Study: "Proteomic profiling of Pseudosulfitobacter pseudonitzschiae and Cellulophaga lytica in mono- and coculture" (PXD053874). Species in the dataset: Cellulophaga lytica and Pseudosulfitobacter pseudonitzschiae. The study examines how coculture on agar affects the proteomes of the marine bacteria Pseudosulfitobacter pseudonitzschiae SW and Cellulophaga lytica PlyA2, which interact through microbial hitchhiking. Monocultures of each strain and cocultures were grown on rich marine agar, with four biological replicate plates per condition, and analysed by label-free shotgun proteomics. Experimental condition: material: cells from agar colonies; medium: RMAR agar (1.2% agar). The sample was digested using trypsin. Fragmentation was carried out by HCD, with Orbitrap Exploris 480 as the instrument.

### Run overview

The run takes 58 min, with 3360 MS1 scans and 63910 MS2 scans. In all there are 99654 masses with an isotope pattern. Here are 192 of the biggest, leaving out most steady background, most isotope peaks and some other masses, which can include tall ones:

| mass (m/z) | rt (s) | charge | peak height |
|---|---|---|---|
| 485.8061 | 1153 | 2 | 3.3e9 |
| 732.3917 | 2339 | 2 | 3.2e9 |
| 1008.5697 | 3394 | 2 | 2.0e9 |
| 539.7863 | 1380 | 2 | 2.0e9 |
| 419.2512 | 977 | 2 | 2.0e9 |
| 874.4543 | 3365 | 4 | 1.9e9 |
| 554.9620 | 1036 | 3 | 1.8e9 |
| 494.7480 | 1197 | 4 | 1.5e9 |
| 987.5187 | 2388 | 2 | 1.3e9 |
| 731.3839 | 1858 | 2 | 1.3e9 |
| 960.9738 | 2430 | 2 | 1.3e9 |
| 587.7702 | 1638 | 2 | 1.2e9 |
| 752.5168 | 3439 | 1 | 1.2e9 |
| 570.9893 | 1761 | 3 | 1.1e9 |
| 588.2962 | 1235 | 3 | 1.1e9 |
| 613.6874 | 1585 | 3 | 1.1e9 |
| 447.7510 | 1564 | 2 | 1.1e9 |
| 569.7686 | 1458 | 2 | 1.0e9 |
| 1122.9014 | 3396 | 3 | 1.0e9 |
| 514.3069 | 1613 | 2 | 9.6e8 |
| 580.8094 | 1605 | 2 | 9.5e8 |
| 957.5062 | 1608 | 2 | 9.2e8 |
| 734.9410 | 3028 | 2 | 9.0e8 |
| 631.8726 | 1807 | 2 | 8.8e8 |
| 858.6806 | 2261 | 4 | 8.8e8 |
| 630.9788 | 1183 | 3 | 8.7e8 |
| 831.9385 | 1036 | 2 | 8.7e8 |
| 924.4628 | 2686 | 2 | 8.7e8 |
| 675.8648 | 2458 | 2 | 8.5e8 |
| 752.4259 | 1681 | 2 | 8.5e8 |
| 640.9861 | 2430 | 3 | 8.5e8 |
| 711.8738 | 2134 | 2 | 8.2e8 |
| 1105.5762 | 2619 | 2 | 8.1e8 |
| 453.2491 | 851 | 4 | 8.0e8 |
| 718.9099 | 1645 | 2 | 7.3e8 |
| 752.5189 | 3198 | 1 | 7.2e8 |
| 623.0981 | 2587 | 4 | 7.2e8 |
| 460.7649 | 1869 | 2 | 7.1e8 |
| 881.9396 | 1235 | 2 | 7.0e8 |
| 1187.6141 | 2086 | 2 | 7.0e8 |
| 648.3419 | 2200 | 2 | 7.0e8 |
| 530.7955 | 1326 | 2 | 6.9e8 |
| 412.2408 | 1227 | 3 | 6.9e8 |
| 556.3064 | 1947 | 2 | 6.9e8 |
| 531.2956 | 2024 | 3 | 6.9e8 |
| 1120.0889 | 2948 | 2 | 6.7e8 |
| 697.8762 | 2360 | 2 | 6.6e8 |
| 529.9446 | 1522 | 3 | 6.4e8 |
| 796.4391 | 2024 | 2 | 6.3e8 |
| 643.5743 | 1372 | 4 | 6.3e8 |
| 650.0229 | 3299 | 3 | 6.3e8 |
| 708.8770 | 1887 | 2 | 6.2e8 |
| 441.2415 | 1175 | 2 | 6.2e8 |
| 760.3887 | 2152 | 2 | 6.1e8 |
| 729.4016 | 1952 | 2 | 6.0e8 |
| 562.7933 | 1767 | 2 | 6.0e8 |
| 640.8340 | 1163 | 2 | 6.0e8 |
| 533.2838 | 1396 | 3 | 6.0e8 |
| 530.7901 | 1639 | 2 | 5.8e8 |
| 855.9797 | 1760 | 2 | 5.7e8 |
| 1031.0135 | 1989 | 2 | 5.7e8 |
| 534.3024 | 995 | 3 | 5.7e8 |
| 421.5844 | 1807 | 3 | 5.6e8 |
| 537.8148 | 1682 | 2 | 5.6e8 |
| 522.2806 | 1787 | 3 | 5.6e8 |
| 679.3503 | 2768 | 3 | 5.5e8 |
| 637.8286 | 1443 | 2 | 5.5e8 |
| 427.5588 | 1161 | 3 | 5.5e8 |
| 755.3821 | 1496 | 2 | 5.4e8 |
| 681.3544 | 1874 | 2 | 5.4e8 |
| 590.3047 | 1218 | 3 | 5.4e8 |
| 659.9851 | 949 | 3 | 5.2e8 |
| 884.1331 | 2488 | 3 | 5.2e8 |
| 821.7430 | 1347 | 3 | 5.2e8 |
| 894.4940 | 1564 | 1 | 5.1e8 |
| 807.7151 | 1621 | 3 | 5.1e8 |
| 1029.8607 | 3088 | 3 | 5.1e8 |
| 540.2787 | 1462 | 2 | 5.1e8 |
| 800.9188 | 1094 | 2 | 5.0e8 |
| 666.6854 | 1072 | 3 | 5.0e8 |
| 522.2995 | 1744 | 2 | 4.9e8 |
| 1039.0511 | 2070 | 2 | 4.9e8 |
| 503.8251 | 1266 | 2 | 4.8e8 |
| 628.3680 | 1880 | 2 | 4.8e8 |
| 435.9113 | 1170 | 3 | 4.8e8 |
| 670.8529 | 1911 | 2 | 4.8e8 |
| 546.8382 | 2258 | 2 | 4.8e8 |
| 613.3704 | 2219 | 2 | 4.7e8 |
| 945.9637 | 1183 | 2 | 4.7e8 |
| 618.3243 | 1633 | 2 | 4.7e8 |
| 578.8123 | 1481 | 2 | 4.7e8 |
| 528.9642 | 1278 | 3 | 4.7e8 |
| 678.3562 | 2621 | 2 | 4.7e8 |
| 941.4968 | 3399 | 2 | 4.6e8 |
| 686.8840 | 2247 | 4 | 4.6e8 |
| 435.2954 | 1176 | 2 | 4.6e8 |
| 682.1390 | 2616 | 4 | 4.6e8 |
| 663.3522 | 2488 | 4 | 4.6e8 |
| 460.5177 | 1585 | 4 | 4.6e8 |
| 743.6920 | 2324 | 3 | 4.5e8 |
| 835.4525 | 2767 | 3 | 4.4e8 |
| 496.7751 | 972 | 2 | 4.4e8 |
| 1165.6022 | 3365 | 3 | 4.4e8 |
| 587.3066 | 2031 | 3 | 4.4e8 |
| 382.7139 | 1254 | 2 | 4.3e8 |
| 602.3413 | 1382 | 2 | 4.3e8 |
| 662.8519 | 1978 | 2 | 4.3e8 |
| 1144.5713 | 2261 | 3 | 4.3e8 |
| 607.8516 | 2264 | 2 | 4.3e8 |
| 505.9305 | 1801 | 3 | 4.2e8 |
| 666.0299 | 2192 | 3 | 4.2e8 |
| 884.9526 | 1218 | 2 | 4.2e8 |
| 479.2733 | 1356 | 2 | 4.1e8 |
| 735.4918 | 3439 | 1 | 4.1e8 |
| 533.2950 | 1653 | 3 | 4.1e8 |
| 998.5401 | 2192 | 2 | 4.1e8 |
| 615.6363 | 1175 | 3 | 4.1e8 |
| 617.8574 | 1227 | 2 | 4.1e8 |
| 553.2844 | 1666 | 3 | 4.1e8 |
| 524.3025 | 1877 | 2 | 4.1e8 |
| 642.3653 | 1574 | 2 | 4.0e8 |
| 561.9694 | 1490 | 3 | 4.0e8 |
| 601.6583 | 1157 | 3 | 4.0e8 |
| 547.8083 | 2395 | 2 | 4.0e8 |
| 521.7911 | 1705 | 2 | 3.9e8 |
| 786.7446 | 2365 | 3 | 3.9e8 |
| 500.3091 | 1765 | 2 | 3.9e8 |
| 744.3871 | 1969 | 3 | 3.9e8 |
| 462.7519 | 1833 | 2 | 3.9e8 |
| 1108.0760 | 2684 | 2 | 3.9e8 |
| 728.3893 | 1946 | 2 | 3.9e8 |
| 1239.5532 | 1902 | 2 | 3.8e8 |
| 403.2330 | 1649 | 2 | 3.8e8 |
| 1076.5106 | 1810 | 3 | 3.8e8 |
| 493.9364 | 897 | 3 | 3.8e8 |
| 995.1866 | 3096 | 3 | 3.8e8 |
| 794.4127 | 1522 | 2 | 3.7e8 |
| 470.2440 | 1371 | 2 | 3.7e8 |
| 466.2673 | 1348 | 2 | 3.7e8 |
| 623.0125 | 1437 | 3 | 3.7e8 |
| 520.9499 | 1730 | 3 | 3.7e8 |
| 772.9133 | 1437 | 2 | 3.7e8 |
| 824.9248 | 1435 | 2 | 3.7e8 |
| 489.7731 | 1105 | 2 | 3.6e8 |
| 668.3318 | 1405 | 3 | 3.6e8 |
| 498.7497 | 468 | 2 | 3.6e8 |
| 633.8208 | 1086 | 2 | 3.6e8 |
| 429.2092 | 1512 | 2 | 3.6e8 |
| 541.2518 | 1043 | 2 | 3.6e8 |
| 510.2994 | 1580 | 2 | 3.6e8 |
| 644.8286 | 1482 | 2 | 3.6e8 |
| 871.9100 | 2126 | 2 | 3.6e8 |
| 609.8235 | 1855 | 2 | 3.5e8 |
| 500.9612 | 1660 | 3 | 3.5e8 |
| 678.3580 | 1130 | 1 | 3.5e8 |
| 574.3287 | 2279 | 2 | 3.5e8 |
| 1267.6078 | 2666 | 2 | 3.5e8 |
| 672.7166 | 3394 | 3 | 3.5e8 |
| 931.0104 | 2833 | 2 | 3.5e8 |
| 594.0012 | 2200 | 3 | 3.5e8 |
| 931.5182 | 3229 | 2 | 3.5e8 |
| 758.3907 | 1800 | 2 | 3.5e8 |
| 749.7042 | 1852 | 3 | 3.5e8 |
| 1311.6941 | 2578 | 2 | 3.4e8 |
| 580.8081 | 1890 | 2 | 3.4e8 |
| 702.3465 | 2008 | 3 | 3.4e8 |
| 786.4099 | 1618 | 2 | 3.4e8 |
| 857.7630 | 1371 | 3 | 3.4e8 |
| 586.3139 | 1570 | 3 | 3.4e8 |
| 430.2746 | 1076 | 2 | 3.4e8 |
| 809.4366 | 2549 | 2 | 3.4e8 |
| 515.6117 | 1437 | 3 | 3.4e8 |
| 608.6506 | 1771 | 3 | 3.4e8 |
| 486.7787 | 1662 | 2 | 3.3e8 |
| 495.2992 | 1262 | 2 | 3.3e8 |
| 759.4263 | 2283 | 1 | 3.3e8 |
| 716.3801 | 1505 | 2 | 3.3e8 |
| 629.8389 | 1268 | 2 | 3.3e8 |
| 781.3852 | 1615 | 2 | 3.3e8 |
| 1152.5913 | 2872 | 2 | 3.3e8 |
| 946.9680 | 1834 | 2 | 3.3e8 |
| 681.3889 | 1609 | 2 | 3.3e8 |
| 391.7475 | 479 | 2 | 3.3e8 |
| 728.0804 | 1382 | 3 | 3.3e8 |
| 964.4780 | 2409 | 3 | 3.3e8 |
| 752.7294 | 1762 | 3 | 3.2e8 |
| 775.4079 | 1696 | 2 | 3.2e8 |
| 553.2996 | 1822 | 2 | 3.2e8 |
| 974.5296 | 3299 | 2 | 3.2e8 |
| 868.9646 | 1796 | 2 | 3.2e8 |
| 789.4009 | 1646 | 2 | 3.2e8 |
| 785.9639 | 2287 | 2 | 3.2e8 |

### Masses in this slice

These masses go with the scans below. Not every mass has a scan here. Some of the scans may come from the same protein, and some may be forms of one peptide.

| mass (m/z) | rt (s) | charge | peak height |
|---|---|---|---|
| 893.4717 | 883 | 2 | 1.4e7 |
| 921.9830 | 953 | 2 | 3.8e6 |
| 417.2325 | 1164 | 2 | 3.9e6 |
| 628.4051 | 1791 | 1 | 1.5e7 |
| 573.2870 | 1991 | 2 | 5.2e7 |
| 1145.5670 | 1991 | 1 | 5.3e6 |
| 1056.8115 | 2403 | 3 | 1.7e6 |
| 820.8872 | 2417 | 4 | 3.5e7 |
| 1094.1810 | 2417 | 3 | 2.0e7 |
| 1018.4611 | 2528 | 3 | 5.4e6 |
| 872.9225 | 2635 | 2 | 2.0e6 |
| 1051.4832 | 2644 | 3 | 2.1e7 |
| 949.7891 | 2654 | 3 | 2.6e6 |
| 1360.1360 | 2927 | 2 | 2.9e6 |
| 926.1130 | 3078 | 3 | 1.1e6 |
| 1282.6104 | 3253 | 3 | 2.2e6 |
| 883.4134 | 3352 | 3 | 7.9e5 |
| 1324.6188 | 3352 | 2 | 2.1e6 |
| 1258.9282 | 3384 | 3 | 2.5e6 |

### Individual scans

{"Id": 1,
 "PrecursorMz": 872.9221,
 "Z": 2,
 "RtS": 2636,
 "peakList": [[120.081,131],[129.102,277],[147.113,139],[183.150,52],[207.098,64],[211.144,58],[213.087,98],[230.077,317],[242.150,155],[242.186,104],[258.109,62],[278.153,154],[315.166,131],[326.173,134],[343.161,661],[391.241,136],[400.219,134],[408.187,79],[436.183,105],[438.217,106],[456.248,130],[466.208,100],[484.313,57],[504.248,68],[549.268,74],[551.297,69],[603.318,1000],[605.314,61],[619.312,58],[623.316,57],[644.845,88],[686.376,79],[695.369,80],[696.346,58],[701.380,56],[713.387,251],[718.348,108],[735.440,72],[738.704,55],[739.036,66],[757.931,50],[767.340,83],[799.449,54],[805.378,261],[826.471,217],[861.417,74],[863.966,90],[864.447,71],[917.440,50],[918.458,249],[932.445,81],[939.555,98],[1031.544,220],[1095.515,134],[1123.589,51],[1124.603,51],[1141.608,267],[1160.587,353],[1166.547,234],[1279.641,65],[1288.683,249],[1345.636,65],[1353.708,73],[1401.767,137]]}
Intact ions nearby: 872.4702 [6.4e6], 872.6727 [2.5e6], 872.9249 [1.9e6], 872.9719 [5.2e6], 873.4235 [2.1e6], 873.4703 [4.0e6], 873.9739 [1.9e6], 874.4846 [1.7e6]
Rank 1: GFGGFIAYADKMSPLGN
ID confidence: 90%
Also possible: n/a
Fragment ions: imm(F) = 120.08; y(4) = 400.22; a(5) = 438.22; b(5) = 466.21; y(8) = 861.42; y(9) = 932.45; y(10) = 1095.52; y(11) = 1166.55; y(12) = 1279.64; b(13) = 1345.64

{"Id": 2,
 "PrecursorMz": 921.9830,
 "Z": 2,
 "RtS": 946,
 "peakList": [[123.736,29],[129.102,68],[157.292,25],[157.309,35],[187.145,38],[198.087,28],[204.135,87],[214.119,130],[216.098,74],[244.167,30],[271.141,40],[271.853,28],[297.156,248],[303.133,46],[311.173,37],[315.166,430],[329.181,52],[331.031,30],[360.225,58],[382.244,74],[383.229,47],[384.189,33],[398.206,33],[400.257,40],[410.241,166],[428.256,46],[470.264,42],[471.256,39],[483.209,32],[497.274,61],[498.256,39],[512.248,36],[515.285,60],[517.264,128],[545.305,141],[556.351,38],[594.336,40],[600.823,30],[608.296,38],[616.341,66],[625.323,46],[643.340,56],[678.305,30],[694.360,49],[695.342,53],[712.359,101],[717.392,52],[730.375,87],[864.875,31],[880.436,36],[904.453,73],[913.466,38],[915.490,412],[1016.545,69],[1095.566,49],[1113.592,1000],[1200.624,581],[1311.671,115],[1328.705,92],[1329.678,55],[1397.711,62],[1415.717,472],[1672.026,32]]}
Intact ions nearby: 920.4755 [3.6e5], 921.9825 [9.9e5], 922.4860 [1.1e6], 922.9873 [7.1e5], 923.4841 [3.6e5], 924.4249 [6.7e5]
Rank 1: VNTISQSPTPTTAGQGVKG
ID confidence: 99%
Also possible: n/a
Fragment ions: int. NT-H2O = 198.09; y(2) = 204.14; b(2) = 214.12; int. NT = 216.10; b(3)-H2O = 297.16; int. SQS = 303.13; int. NTI-H2O = 311.17; b(3) = 315.17; int. NTI = 329.18; y(4) = 360.23; a(4) = 400.26; b(4)-H2O = 410.24; b(4) = 428.26; y(5)-NH3 = 471.26; b(5)-H2O = 497.27; b(5)-NH3 = 498.26; b(5) = 515.29; y(6) = 545.31; y(13)²⁺ = 600.82; y(7) = 616.34; b(6) = 643.34; b(7)-H2O = 712.36; y(8) = 717.39; b(7) = 730.38; prec-NH3²⁺ = 913.47; y(10) = 915.49; y(11) = 1016.55; y(12) = 1113.59; y(13) = 1200.62; y(14)-NH3 = 1311.67; y(15)-H2O = 1397.71; y(15) = 1415.72

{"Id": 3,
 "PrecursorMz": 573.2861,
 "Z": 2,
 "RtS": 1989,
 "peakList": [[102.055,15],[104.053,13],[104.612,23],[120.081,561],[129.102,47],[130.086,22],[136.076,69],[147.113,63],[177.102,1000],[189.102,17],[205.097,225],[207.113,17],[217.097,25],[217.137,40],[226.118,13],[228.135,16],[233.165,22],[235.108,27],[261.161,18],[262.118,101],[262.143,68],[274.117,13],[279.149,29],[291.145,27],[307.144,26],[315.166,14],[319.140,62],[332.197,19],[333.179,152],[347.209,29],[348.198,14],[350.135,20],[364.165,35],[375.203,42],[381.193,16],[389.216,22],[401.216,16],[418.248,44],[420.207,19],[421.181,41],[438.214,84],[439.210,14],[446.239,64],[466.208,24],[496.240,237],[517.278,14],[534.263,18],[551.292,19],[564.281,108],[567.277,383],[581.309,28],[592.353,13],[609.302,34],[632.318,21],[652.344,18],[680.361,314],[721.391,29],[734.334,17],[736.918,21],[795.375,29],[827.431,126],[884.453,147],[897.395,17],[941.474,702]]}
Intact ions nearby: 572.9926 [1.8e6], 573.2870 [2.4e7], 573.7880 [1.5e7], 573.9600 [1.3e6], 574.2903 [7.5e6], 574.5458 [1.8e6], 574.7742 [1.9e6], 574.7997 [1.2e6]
Relative to scan 1, the neutral mass is about 599.27 Da lighter. Recurring here: that scan's b(5). Shifted by that mass: scan 1's y(8) to 262.14 (y(2) here), y(9) to 333.18 (y(3) here), y(10) to 496.24 (y(4) here), y(11) to 567.28 (y(5) here), y(12) to 680.36 (y(6) here).
Rank 1: GFGGFIAYADK
ID confidence: 99%
Also possible: n/a
Fragment ions: imm(F) = 120.08; y(1)-H2O = 129.10; y(1)-NH3 = 130.09; imm(Y) = 136.08; y(1) = 147.11; a(2) = 177.10; b(2) = 205.10; int. AY-CO = 207.11; int. FI-CO = 233.17; int. AY = 235.11; int. FI = 261.16; b(3) = 262.12; y(2) = 262.14; a(4) = 291.15; y(3)-H2O = 315.17; b(4) = 319.14; int. FIA = 332.20; y(3) = 333.18; int. YAD = 350.14; int. GGFI = 375.20; int. GFIA = 389.22; a(5) = 438.21; b(5) = 466.21; y(4) = 496.24; prec-H2O²⁺ = 564.28; y(5) = 567.28; b(7)-H2O = 632.32; y(6) = 680.36; b(8)-H2O = 795.38; y(7) = 827.43; y(8) = 884.45; y(9) = 941.47

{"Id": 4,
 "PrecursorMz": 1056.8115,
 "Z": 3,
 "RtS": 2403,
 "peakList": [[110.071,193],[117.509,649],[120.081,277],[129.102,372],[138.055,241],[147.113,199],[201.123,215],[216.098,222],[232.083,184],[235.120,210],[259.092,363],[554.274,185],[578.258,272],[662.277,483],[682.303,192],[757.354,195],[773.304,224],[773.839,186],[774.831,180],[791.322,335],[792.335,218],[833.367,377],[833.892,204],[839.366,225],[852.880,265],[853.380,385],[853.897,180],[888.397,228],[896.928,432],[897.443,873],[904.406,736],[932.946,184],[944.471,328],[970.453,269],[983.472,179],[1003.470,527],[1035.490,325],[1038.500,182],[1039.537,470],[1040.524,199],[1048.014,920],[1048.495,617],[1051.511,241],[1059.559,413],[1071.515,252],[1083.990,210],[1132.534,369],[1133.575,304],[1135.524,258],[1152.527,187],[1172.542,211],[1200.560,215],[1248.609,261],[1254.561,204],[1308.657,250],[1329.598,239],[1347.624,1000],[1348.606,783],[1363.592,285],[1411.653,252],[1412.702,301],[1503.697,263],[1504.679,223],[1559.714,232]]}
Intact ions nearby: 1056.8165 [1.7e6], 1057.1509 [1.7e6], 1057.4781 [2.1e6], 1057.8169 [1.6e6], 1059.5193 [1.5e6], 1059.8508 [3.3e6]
Rank 1: VTM(+15.99)QNLFHDGGFSNTGVSQEVIEHFTEE
ID confidence: 90%
Also possible: n/a
Fragment ions: imm(H) = 110.07; imm(F) = 120.08; b(2) = 201.12; y(2)-H2O = 259.09; y(5) = 662.28; b(12)²⁺ = 682.30; y(6)-H2O = 773.30; b(14)-H2O²⁺ = 773.84; y(6) = 791.32; b(15)²⁺ = 833.37; b(16)-H2O²⁺ = 852.88; b(16)-NH3²⁺ = 853.38; y(7) = 904.41; b(8)-NH3 = 970.45; y(8) = 1003.47; b(9)-CH4SO = 1038.50; y(11)-H2O = 1329.60; y(11) = 1347.62; b(12) = 1363.59; y(13) = 1503.70

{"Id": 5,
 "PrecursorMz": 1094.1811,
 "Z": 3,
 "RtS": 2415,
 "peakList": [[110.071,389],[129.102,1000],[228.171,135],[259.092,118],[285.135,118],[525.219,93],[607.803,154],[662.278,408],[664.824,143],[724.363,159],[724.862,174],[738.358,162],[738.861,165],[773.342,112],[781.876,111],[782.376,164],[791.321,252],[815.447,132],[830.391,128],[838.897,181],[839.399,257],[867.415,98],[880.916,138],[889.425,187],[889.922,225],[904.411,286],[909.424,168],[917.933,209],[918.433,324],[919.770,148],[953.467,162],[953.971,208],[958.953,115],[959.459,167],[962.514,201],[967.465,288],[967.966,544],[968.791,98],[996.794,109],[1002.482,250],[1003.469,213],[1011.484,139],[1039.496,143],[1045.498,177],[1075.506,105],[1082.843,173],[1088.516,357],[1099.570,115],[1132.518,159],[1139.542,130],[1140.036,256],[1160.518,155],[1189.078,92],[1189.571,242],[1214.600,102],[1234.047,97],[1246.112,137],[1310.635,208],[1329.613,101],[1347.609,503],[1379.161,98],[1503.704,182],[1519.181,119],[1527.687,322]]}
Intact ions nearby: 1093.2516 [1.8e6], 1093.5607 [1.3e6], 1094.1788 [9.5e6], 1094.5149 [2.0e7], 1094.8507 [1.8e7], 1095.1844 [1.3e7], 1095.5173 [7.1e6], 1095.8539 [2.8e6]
Relative to scan 4, the neutral mass is about 112.11 Da heavier. The peaks in common include scan 4's y(5), y(6), y(7), y(8), y(11) and y(13). Moved by the same mass, divided by the ion's charge: scan 4's b(12)²⁺ to 738.36 (b(13)²⁺ here), b(15)²⁺ to 889.43 (b(16)²⁺ here).
Rank 1: KVTMQNLFHDGGFSNTGVSQEVIEHFTEE
ID confidence: 99%
Also possible: n/a
Fragment ions: imm(H) = 110.07; b(2) = 228.17; y(2)-H2O = 259.09; int. FH = 285.14; y(4) = 525.22; b(10)²⁺ = 607.80; y(5) = 662.28; b(12)²⁺ = 664.82; b(13)²⁺ = 738.36; b(13)²⁺ M+1 = 738.86; b(14)²⁺ = 781.88; b(14)²⁺ M+1 = 782.38; y(6) = 791.32; b(7) = 815.45; b(15)-NH3²⁺ = 830.39; b(15)²⁺ = 838.90; b(15)²⁺ M+1 = 839.40; b(16)²⁺ = 889.43; b(16)²⁺ M+1 = 889.92; y(7) = 904.41; b(17)-NH3²⁺ = 909.42; b(17)²⁺ = 917.93; b(17)²⁺ M+1 = 918.43; b(18)-NH3²⁺ = 958.95; b(18)-NH3²⁺ M+1 = 959.46; b(8) = 962.51; b(18)²⁺ = 967.47; b(18)²⁺ M+1 = 967.97; y(8) = 1003.47; b(9) = 1099.57; y(9) = 1132.52; b(21)²⁺ = 1139.54; b(21)²⁺ M+1 = 1140.04; b(22)²⁺ = 1189.08; b(22)²⁺ M+1 = 1189.57; b(10) = 1214.60; b(12)-H2O = 1310.64; y(11) = 1347.61; y(13) = 1503.70

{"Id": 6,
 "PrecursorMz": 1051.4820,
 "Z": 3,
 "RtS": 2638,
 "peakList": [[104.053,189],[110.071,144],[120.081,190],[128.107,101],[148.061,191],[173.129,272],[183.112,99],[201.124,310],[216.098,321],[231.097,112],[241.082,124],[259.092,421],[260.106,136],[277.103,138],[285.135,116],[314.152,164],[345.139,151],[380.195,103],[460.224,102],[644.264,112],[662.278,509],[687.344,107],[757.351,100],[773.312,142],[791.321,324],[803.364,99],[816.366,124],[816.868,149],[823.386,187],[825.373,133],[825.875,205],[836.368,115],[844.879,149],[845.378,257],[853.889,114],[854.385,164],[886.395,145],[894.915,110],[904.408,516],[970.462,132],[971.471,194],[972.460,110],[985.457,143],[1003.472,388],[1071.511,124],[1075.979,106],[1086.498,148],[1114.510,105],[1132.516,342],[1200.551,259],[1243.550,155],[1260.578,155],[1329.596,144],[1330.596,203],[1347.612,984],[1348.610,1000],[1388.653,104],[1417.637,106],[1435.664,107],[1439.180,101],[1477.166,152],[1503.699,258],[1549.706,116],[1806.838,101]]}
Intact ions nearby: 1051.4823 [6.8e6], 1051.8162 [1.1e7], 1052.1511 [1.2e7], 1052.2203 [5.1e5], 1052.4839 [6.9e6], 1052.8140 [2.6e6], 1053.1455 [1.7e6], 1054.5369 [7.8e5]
Compared with scan 4, the neutral mass is about 15.99 Da lighter. The peaks in common include scan 4's b(2), y(5), y(6), y(7), y(8) and y(13). Shifted by that mass, divided by the ion's charge: that scan's b(12) to 1347.61, b(15)²⁺ to 825.37.
Rank 1: VTMQNLFHDGGFSNTGVSQEVIEHFTEE
ID confidence: 99%
Also possible: n/a
Fragment ions: imm(M) = 104.05; imm(H) = 110.07; imm(F) = 120.08; y(1) = 148.06; a(2) = 173.13; b(2)-H2O = 183.11; b(2) = 201.12; int. NT = 216.10; int. TE = 231.10; y(2)-H2O = 259.09; int. MQ = 260.11; y(2) = 277.10; int. FH = 285.14; b(3)-H2O = 314.15; int. SQE = 345.14; int. IEH = 380.20; b(4) = 460.22; y(5)-H2O = 644.26; y(5) = 662.28; b(6) = 687.34; y(6)-H2O = 773.31; y(6) = 791.32; b(15)-H2O²⁺ = 816.37; b(15)-NH3²⁺ = 816.87; b(15)²⁺ = 825.37; b(15)²⁺ M+1 = 825.88; b(16)-H2O²⁺ = 844.88; b(16)-NH3²⁺ = 845.38; b(16)²⁺ = 853.89; b(16)²⁺ M+1 = 854.39; y(7)-H2O = 886.40; b(17)-NH3²⁺ = 894.92; y(7) = 904.41; b(8) = 971.47; y(8)-H2O = 985.46; y(8) = 1003.47; b(9) = 1086.50; y(9)-H2O = 1114.51; y(9) = 1132.52; b(11) = 1200.55; y(10)-NH3 = 1243.55; y(10) = 1260.58; b(12)-H2O = 1329.60; b(12)-NH3 = 1330.60; b(12) = 1347.61; b(12) M+1 = 1348.61; b(13)-NH3 = 1417.64; y(13) = 1503.70

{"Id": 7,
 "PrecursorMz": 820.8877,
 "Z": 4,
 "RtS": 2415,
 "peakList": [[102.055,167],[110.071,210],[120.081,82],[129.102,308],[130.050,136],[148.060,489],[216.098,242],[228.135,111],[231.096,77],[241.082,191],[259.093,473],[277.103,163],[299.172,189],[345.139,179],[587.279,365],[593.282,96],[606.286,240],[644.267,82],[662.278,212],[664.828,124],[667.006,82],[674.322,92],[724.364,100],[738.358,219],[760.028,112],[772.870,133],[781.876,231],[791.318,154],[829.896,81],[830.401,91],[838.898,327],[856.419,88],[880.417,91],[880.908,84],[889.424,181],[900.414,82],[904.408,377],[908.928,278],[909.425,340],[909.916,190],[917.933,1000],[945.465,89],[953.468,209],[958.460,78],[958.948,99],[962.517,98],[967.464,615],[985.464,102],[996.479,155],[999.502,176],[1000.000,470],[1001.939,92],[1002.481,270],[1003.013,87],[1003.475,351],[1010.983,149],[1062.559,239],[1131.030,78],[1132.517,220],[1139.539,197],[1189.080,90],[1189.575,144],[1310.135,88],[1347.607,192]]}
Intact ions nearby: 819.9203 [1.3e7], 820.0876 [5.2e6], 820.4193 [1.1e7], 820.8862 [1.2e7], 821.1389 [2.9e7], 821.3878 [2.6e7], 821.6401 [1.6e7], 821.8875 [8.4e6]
The same neutral mass as scan 5, in a different charge state and at about the same time. The peaks in common include that scan's b(21)²⁺, b(22)²⁺, y(5), y(6), y(7), y(8), y(9) and y(11).
Rank 1: KVTMQNLFHDGGFSNTGVSQEVIEHFTEE
ID confidence: 99%
Also possible: n/a
Fragment ions: imm(E) = 102.06; imm(H) = 110.07; imm(F) = 120.08; y(1)-H2O = 130.05; y(1) = 148.06; int. NT = 216.10; int. NL = 228.14; int. TE = 231.10; y(2)-H2O = 259.09; y(2) = 277.10; int. SQE = 345.14; b(16)³⁺ = 593.28; y(5)-H2O = 644.27; y(5) = 662.28; b(12)²⁺ = 664.83; b(19)³⁺ = 674.32; b(13)²⁺ = 738.36; b(21)³⁺ = 760.03; b(14)-H2O²⁺ = 772.87; b(14)²⁺ = 781.88; y(6) = 791.32; b(15)-H2O²⁺ = 829.90; b(15)-H2O²⁺ M+1 = 830.40; b(15)²⁺ = 838.90; b(16)-H2O²⁺ = 880.42; b(16)-NH3²⁺ = 880.91; b(16)²⁺ = 889.42; y(7) = 904.41; b(17)-H2O²⁺ = 908.93; b(17)-NH3²⁺ = 909.43; b(17)²⁺ = 917.93; b(18)-H2O²⁺ = 958.46; b(18)-NH3²⁺ = 958.95; b(8) = 962.52; b(18)²⁺ = 967.46; y(8)-H2O = 985.46; b(19)-NH3²⁺ = 1002.48; y(8) = 1003.48; b(19)²⁺ = 1010.98; b(21)-NH3²⁺ = 1131.03; y(9) = 1132.52; b(21)²⁺ = 1139.54; b(22)²⁺ = 1189.08; b(22)²⁺ M+1 = 1189.58; b(24)²⁺ = 1310.14; y(11) = 1347.61

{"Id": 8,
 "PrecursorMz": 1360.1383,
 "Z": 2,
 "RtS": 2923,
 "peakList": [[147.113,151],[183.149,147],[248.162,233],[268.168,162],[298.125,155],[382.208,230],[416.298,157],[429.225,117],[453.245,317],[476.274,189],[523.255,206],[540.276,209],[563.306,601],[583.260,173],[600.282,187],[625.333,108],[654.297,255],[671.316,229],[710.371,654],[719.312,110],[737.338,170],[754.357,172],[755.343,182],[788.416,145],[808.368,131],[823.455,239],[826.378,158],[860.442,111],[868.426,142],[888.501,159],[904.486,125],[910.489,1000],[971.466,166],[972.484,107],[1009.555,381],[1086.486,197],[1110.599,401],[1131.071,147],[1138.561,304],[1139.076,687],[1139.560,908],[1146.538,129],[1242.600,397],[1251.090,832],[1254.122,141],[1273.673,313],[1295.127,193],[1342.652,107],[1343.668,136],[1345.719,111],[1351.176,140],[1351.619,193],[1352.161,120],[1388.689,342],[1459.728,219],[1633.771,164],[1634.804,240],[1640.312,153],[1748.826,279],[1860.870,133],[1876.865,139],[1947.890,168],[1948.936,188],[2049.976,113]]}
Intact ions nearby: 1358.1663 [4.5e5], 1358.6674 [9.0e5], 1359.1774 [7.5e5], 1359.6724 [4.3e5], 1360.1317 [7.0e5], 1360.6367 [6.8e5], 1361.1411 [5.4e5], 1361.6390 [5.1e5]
Rank 1: MSPLGNATAQDC[+71.0371]ADYTVSLFSDLTK
ID confidence: 90%
Also possible: n/a
Fragment ions: y(1) = 147.11; y(2) = 248.16; int. PLG = 268.17; b(3)-H2O = 298.13; int. PLGN = 382.21; b(4) = 429.23; int. PLGNA = 453.25; y(4) = 476.27; y(5) = 563.31; b(6)-NH3 = 583.26; b(6) = 600.28; b(7)-NH3 = 654.30; b(7) = 671.32; y(6) = 710.37; b(8)-H2O = 754.36; b(8)-NH3 = 755.34; y(7) = 823.46; b(9)-NH3 = 826.38; y(8) = 910.49; b(10) = 971.47; y(9) = 1009.56; b(11) = 1086.49; y(10) = 1110.60; y(23)-NH3²⁺ = 1242.60; y(23)²⁺ = 1251.09; y(11) = 1273.67; prec-NH3²⁺ = 1351.62; y(12) = 1388.69; y(13) = 1459.73; y(14) = 1633.77; y(15) = 1748.83; y(16) = 1876.87; y(17) = 1947.89

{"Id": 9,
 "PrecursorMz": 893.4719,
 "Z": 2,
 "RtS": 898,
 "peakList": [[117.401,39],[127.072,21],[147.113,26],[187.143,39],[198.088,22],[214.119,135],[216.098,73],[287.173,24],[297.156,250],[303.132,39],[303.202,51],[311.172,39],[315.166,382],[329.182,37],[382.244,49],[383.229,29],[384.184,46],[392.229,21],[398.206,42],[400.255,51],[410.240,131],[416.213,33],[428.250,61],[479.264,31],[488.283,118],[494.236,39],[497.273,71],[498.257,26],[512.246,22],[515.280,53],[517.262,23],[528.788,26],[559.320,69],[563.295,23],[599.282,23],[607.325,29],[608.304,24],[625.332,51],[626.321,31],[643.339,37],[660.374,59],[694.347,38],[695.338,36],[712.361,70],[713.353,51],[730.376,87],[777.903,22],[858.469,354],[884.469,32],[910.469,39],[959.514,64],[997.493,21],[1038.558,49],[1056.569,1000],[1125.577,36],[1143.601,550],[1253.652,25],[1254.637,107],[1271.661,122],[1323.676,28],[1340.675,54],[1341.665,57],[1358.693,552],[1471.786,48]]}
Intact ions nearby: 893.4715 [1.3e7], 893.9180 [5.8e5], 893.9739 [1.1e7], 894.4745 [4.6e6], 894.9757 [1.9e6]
Relative to scan 2, this peptide measures about 57.02 Da lighter. Recurring here: that scan's b(2), b(3), b(4), b(5), b(6) and b(7). Moved by the same mass: scan 2's y(2) to 147.11 (y(1) here), y(4) to 303.20 (y(3) here), y(6) to 488.28 (y(5) here), y(7) to 559.32 (y(6) here), y(8) to 660.37 (y(7) here).
Rank 1: VNTISQSPTPTTAGQGVK
ID confidence: 99%
Also possible: n/a
Fragment ions: y(1) = 147.11; int. NT-H2O = 198.09; b(2) = 214.12; int. NT = 216.10; a(3) = 287.17; b(3)-H2O = 297.16; int. SQS = 303.13; y(3) = 303.20; int. NTI-H2O = 311.17; b(3) = 315.17; int. NTI = 329.18; a(4) = 400.26; b(4)-H2O = 410.24; int. NTIS = 416.21; b(4) = 428.25; y(5) = 488.28; b(5)-H2O = 497.27; b(5)-NH3 = 498.26; b(5) = 515.28; y(11)²⁺ = 528.79; y(6) = 559.32; y(12)-H2O²⁺ = 563.30; b(6)-H2O = 625.33; b(6)-NH3 = 626.32; b(6) = 643.34; y(7) = 660.37; b(7)-H2O = 712.36; b(7)-NH3 = 713.35; b(7) = 730.38; y(16)-H2O²⁺ = 777.90; y(9) = 858.47; prec-H2O²⁺ = 884.47; b(9)-H2O = 910.47; y(10) = 959.51; y(11)-H2O = 1038.56; y(11) = 1056.57; y(12) = 1143.60; y(13)-H2O = 1253.65; y(13)-NH3 = 1254.64; y(13) = 1271.66; y(14)-H2O = 1340.68; y(14)-NH3 = 1341.67; y(14) = 1358.69; y(15) = 1471.79

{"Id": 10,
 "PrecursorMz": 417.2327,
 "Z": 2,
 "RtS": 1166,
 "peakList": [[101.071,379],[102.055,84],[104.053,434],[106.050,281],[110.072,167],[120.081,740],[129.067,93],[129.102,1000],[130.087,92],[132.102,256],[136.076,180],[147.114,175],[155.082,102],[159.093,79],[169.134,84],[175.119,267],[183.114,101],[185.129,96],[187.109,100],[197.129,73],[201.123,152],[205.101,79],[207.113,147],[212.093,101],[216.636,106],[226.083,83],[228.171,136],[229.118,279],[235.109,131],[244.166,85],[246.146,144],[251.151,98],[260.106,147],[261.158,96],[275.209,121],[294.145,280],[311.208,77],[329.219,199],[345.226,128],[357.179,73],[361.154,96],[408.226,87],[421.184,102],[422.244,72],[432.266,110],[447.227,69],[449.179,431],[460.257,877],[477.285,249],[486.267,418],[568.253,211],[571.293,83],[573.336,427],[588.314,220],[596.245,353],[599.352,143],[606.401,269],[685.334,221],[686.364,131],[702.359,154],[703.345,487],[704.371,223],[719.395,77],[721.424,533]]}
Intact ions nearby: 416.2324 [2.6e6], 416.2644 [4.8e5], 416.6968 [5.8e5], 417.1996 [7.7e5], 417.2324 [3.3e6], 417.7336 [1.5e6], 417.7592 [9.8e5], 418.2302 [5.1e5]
Rank 1: KVTMQNL
ID confidence: 95%
Also possible: n/a
Fragment ions: imm(Q) = 101.07; imm(M) = 104.05; y(1) = 132.10; b(2) = 228.17; y(2)-NH3 = 229.12; y(2) = 246.15; b(3)-H2O = 311.21; b(3) = 329.22; y(3)-NH3 = 357.18; int. TMQ = 361.15; prec-H2O²⁺ = 408.23; a(4) = 432.27; b(4) = 460.26; b(5)-NH3 = 571.29; b(5) = 588.31; b(6)-NH3 = 685.33; b(6) = 702.36

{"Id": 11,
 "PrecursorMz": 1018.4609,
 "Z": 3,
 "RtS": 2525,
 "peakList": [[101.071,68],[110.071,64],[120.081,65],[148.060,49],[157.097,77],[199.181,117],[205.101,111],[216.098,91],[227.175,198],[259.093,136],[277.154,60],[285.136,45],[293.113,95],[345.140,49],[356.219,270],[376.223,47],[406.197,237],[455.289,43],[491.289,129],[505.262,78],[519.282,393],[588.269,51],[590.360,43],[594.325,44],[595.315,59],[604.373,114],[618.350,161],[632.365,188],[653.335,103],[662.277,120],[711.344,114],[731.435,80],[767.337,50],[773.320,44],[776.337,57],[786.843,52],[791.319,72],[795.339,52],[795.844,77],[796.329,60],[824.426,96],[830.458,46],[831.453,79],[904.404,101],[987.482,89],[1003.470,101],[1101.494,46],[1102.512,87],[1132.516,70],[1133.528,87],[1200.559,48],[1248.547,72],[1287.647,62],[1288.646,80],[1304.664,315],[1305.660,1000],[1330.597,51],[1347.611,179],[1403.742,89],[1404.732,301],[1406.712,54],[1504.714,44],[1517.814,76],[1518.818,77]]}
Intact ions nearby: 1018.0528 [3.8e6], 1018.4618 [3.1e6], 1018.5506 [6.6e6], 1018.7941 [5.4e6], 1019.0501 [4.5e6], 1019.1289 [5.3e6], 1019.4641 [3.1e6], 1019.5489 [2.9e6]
Compared with scan 6, this peptide measures about 99.06 Da lighter. Shared peaks include scan 6's y(1), y(5), y(6), y(7), y(8) and y(9). Shifted by that mass: that scan's b(12) to 1248.55 (b(11) here).
Rank 1: TMQNLFHDGGFSNTGVSQEVIEHFTEE
ID confidence: 90%
Also possible: n/a
Fragment ions: imm(Q) = 101.07; imm(H) = 110.07; imm(F) = 120.08; y(1) = 148.06; a(2) = 205.10; y(2)-H2O = 259.09; int. SQE = 345.14; y(5) = 662.28; y(6) = 791.32; b(15)-H2O²⁺ = 795.34; b(15)-NH3²⁺ = 795.84; y(7) = 904.40; y(8) = 1003.47; y(9) = 1132.52; y(9) M+1 = 1133.53; b(11) = 1248.55; y(11) = 1347.61

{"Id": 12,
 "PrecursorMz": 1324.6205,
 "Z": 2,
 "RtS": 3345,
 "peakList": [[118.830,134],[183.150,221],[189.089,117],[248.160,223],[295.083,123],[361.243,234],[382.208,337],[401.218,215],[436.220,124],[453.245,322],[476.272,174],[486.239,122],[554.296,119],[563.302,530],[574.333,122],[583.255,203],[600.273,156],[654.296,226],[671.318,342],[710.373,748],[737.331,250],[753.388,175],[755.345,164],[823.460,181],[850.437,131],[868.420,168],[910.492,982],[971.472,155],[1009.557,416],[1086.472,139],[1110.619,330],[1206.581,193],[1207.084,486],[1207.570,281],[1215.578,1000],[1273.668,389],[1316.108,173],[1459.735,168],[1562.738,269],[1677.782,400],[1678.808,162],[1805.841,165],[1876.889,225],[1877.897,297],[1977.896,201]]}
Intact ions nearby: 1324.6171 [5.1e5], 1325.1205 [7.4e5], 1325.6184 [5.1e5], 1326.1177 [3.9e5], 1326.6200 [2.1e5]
Against scan 8, the neutral mass is about 71.04 Da lighter. Shared peaks include that scan's y(5), y(6), y(7), y(8), y(9), y(10), y(11) and y(13). Moved by the same mass, divided by the ion's charge: that scan's y(14) to 1562.74, y(15) to 1677.78, y(16) to 1805.84, y(17) to 1876.89, y(23)²⁺ to 1215.58.
Rank 1: MSPLGNATAQDCADYTVSLFSDLTK
ID confidence: 90%
Also possible: n/a
Fragment ions: y(2) = 248.16; y(3) = 361.24; int. PLGN = 382.21; int. PLGNA = 453.25; y(4) = 476.27; b(5) = 486.24; int. PLGNAT = 554.30; y(5) = 563.30; b(6)-NH3 = 583.26; b(6) = 600.27; b(7)-NH3 = 654.30; b(7) = 671.32; y(6) = 710.37; b(8)-NH3 = 755.35; y(7) = 823.46; y(8) = 910.49; b(10) = 971.47; y(9) = 1009.56; b(11) = 1086.47; y(10) = 1110.62; y(23)-H2O²⁺ = 1206.58; y(23)-NH3²⁺ = 1207.08; y(23)²⁺ = 1215.58; y(11) = 1273.67; prec-NH3²⁺ = 1316.11; y(13) = 1459.74; y(14) = 1562.74; y(15) = 1677.78; y(16) = 1805.84; y(17) = 1876.89; y(17) M+1 = 1877.90; y(18) = 1977.90

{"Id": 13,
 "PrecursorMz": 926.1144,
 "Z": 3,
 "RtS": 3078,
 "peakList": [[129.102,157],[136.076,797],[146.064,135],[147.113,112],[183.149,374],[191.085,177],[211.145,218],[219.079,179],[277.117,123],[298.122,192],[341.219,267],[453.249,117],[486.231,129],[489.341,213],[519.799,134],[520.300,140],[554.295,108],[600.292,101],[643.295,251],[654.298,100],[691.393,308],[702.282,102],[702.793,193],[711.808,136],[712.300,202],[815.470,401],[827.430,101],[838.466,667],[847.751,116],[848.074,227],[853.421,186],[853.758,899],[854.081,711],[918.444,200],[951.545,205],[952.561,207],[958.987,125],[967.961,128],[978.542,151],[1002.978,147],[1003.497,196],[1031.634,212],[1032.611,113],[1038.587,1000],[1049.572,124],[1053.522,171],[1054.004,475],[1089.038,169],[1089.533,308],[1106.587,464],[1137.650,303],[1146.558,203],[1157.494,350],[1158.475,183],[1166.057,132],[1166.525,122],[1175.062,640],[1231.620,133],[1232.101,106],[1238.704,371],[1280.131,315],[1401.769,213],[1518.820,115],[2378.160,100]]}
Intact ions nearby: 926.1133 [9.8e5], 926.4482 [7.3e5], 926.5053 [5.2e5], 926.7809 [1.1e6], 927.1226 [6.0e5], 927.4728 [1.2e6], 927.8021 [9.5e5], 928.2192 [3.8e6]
Relative to scan 12, this peptide measures about 128.09 Da heavier. Recurring here: scan 12's b(5). Moved by the same mass: scan 12's y(3) to 489.34 (y(4) here), y(5) to 691.39 (y(6) here), y(6) to 838.47 (y(7) here), y(7) to 951.55 (y(8) here), y(8) to 1038.59 (y(9) here).
Rank 1: MSPLGNATAQDCADYTVSLFSDLTKK
ID confidence: 90%
Also possible: n/a
Fragment ions: y(1)-H2O = 129.10; imm(Y) = 136.08; y(1) = 147.11; a(2) = 191.09; b(2) = 219.08; b(3)-H2O = 298.12; int. PLGNA = 453.25; b(5) = 486.23; y(4) = 489.34; y(9)²⁺ = 519.80; y(9)²⁺ M+1 = 520.30; int. PLGNAT = 554.30; b(6) = 600.29; b(7)-NH3 = 654.30; y(6) = 691.39; y(7) = 838.47; y(24)³⁺ = 853.42; y(8) = 951.55; y(18)²⁺ = 1002.98; y(9) = 1038.59; y(19)²⁺ = 1053.52; y(20)²⁺ = 1089.04; y(20)²⁺ M+1 = 1089.53; y(10) = 1137.65; y(22)-NH3²⁺ = 1166.06; y(11) = 1238.70; y(12) = 1401.77

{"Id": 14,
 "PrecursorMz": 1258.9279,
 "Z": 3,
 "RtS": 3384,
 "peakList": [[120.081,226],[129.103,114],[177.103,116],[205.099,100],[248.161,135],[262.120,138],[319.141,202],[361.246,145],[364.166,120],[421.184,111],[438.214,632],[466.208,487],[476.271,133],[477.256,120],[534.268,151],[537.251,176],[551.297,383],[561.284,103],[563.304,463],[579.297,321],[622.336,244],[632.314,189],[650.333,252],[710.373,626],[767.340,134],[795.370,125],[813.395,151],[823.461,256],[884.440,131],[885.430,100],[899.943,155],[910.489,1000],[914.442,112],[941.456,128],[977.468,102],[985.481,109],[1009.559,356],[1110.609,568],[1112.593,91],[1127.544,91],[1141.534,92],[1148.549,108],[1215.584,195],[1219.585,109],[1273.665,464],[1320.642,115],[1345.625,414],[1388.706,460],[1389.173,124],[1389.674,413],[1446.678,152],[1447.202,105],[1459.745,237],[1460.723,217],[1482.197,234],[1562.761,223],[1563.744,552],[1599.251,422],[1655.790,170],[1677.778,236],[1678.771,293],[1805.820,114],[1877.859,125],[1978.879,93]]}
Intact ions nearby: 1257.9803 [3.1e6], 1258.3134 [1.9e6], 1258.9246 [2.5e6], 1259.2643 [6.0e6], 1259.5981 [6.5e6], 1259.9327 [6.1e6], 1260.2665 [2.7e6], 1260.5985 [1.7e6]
Against scan 12, the neutral mass is about 1126.54 Da heavier. Recurring here: scan 12's y(9), y(10), y(11), y(13), y(14), y(15), y(16) and y(23)²⁺.
Rank 1: GFGGFIAYADKMSPLGNATAQDCADYTVSLFSDLTK
ID confidence: 90%
Also possible: n/a
Fragment ions: imm(F) = 120.08; y(1)-H2O = 129.10; a(2) = 177.10; b(2) = 205.10; y(2) = 248.16; b(3) = 262.12; b(4) = 319.14; y(3) = 361.25; a(5) = 438.21; b(5) = 466.21; y(4) = 476.27; a(6) = 551.30; b(6)-H2O = 561.28; y(5) = 563.30; b(6) = 579.30; a(7) = 622.34; b(7)-H2O = 632.31; b(7) = 650.33; y(6) = 710.37; b(8) = 813.40; y(7) = 823.46; b(9) = 884.44; y(8) = 910.49; b(19)-NH3²⁺ = 941.46; b(20)²⁺ = 985.48; y(9) = 1009.56; y(10) = 1110.61; b(11) = 1127.54; y(23)²⁺ = 1215.58; y(11) = 1273.67; b(13) = 1345.63; y(12) = 1388.71; y(13) = 1459.75; y(14) = 1562.76; y(15) = 1677.78; y(15) M+1 = 1678.77; y(16) = 1805.82

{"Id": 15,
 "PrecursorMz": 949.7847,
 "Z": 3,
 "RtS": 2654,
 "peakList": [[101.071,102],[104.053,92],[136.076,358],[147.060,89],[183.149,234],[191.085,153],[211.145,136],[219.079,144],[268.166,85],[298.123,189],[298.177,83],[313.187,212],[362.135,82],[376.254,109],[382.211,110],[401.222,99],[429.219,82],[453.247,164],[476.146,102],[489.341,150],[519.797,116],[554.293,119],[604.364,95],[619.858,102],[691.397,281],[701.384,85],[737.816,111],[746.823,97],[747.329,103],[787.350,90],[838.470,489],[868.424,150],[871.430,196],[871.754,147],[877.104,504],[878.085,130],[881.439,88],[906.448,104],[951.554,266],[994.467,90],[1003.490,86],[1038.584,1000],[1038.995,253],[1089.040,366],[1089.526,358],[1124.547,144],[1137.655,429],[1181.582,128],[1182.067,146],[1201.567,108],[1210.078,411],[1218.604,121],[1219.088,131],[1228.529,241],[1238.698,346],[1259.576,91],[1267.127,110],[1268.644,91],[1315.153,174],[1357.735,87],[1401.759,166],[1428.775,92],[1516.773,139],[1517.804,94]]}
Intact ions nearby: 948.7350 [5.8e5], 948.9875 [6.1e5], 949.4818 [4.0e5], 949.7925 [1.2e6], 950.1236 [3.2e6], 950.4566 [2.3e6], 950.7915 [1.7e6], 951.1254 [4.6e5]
Compared with scan 13, this peptide measures about 71.01 Da heavier. Recurring here: scan 13's y(6), y(7), y(8), y(9), y(9)²⁺, y(10), y(11) and y(12). Moved by the same mass, divided by the ion's charge: scan 13's y(19)²⁺ to 1089.04, y(20)²⁺ to 1124.55, y(24)³⁺ to 877.10.
Rank 1: MSPLGNATAQDC[+71.0371]ADYTVSLFSDLTKK
ID confidence: 90%
Also possible: n/a
Fragment ions: imm(Q) = 101.07; imm(M) = 104.05; imm(Y) = 136.08; int. PL-CO = 183.15; a(2) = 191.09; int. PL = 211.15; b(2) = 219.08; int. PLG = 268.17; b(3)-H2O = 298.12; int. SPL = 298.18; y(3) = 376.25; int. PLGN = 382.21; a(4) = 401.22; b(4) = 429.22; int. PLGNA = 453.25; int. DC[+71.0371]AD = 476.15; y(4) = 489.34; y(9)²⁺ = 519.80; int. PLGNAT = 554.29; y(5) = 604.36; y(11)²⁺ = 619.86; y(6) = 691.40; y(12)²⁺ = 701.38; y(7) = 838.47; y(24)³⁺ = 877.10; y(15)²⁺ = 881.44; y(8) = 951.55; y(17)-NH3²⁺ = 994.47; y(9) = 1038.58; y(19)²⁺ = 1089.04; y(20)²⁺ = 1124.55; y(10) = 1137.66; y(21)²⁺ = 1181.58; y(22)-NH3²⁺ = 1201.57; y(22)²⁺ = 1210.08; y(11) = 1238.70; y(24)²⁺ = 1315.15; y(12) = 1401.76; y(13) = 1516.77

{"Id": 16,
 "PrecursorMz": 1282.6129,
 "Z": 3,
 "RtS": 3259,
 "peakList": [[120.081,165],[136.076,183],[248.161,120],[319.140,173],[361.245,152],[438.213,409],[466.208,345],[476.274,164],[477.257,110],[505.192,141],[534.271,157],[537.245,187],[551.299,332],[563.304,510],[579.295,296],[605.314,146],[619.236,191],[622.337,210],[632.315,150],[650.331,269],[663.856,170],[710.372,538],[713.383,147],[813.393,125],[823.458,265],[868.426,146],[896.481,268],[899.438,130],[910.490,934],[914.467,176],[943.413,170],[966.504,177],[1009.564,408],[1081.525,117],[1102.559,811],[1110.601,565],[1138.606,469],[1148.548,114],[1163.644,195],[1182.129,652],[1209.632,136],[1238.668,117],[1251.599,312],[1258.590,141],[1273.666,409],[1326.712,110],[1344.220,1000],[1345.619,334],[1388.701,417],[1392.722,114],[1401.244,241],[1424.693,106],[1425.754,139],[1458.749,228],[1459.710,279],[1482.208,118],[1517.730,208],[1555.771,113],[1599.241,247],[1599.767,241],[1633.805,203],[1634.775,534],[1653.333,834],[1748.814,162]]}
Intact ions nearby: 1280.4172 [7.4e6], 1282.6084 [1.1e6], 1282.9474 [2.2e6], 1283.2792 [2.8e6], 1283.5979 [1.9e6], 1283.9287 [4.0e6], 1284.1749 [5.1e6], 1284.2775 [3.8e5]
Relative to scan 14, the neutral mass is about 71.06 Da heavier. Shared peaks include scan 14's y(5), y(6), y(7), y(8), y(9), y(10), y(11) and y(12). Moved by the same mass: scan 14's y(14) to 1633.81, y(15) to 1748.81.
Rank 1: GFGGFIAYADKMSPLGNATAQDC[+71.0371]ADYTVSLFSDLTK
ID confidence: 90%
Also possible: n/a
Fragment ions: imm(F) = 120.08; imm(Y) = 136.08; y(2) = 248.16; b(4) = 319.14; y(3) = 361.25; a(5) = 438.21; b(5) = 466.21; y(4) = 476.27; a(6) = 551.30; y(5) = 563.30; b(6) = 579.30; a(7) = 622.34; b(7)-H2O = 632.32; b(7) = 650.33; y(6) = 710.37; b(8) = 813.39; y(7) = 823.46; b(18)²⁺ = 899.44; y(8) = 910.49; y(9) = 1009.56; y(10) = 1110.60; b(12) = 1258.59; y(11) = 1273.67; b(13) = 1345.62; y(12) = 1388.70; b(14)-H2O = 1424.69; y(13) = 1459.71; b(15) = 1555.77; y(14) = 1633.81; y(15) = 1748.81

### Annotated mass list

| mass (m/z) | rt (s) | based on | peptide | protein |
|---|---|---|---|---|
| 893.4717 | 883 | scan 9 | VNTISQSPTPTTAGQGVK | Enoyl-[acyl-carrier-protein] reductase [NADH] (F0RF88) |
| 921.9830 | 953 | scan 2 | VNTISQSPTPTTAGQGVKG | Enoyl-[acyl-carrier-protein] reductase [NADH] (F0RF88) |
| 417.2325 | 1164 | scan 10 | KVTMQNL | Enoyl-[acyl-carrier-protein] reductase [NADH] (F0RF88) |
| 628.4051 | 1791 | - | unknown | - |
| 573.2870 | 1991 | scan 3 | GFGGFIAYADK | Enoyl-[acyl-carrier-protein] reductase [NADH] (F0RF88) |
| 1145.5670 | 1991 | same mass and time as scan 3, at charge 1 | GFGGFIAYADK | Enoyl-[acyl-carrier-protein] reductase [NADH] (F0RF88) |
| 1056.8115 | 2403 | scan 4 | VTM(+15.99)QNLFHDGGFSNTGVSQEVIEHFTEE | Enoyl-[acyl-carrier-protein] reductase [NADH] (F0RF88) |
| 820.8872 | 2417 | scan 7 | KVTMQNLFHDGGFSNTGVSQEVIEHFTEE | Enoyl-[acyl-carrier-protein] reductase [NADH] (F0RF88) |
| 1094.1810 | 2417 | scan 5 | KVTMQNLFHDGGFSNTGVSQEVIEHFTEE | Enoyl-[acyl-carrier-protein] reductase [NADH] (F0RF88) |
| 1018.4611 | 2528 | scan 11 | TMQNLFHDGGFSNTGVSQEVIEHFTEE | Enoyl-[acyl-carrier-protein] reductase [NADH] (F0RF88) |
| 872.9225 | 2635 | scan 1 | GFGGFIAYADKMSPLGN | Enoyl-[acyl-carrier-protein] reductase [NADH] (F0RF88) |
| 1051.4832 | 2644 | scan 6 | VTMQNLFHDGGFSNTGVSQEVIEHFTEE | Enoyl-[acyl-carrier-protein] reductase [NADH] (F0RF88) |
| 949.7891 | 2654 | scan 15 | MSPLGNATAQDC[+71.0371]ADYTVSLFSDLTKK | Enoyl-[acyl-carrier-protein] reductase [NADH] (F0RF88) |
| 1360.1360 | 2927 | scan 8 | MSPLGNATAQDC[+71.0371]ADYTVSLFSDLTK | Enoyl-[acyl-carrier-protein] reductase [NADH] (F0RF88) |
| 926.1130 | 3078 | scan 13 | MSPLGNATAQDCADYTVSLFSDLTKK | Enoyl-[acyl-carrier-protein] reductase [NADH] (F0RF88) |
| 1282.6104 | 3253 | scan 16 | GFGGFIAYADKMSPLGNATAQDC[+71.0371]ADYTVSLFSDLTK | Enoyl-[acyl-carrier-protein] reductase [NADH] (F0RF88) |
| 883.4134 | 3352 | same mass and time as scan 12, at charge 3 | MSPLGNATAQDCADYTVSLFSDLTK | Enoyl-[acyl-carrier-protein] reductase [NADH] (F0RF88) |
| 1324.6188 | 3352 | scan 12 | MSPLGNATAQDCADYTVSLFSDLTK | Enoyl-[acyl-carrier-protein] reductase [NADH] (F0RF88) |
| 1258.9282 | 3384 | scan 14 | GFGGFIAYADKMSPLGNATAQDCADYTVSLFSDLTK | Enoyl-[acyl-carrier-protein] reductase [NADH] (F0RF88) |

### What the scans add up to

- Scans 1, 2, 3, 4, 5, 6, 7, 8, 9, 10, 11, 12, 13, 14, 15 and 16: 11 peptides of Enoyl-[acyl-carrier-protein] reductase [NADH] (Celly_3288, F0RF88). These scans cover residues 189-271 of its 271 residues.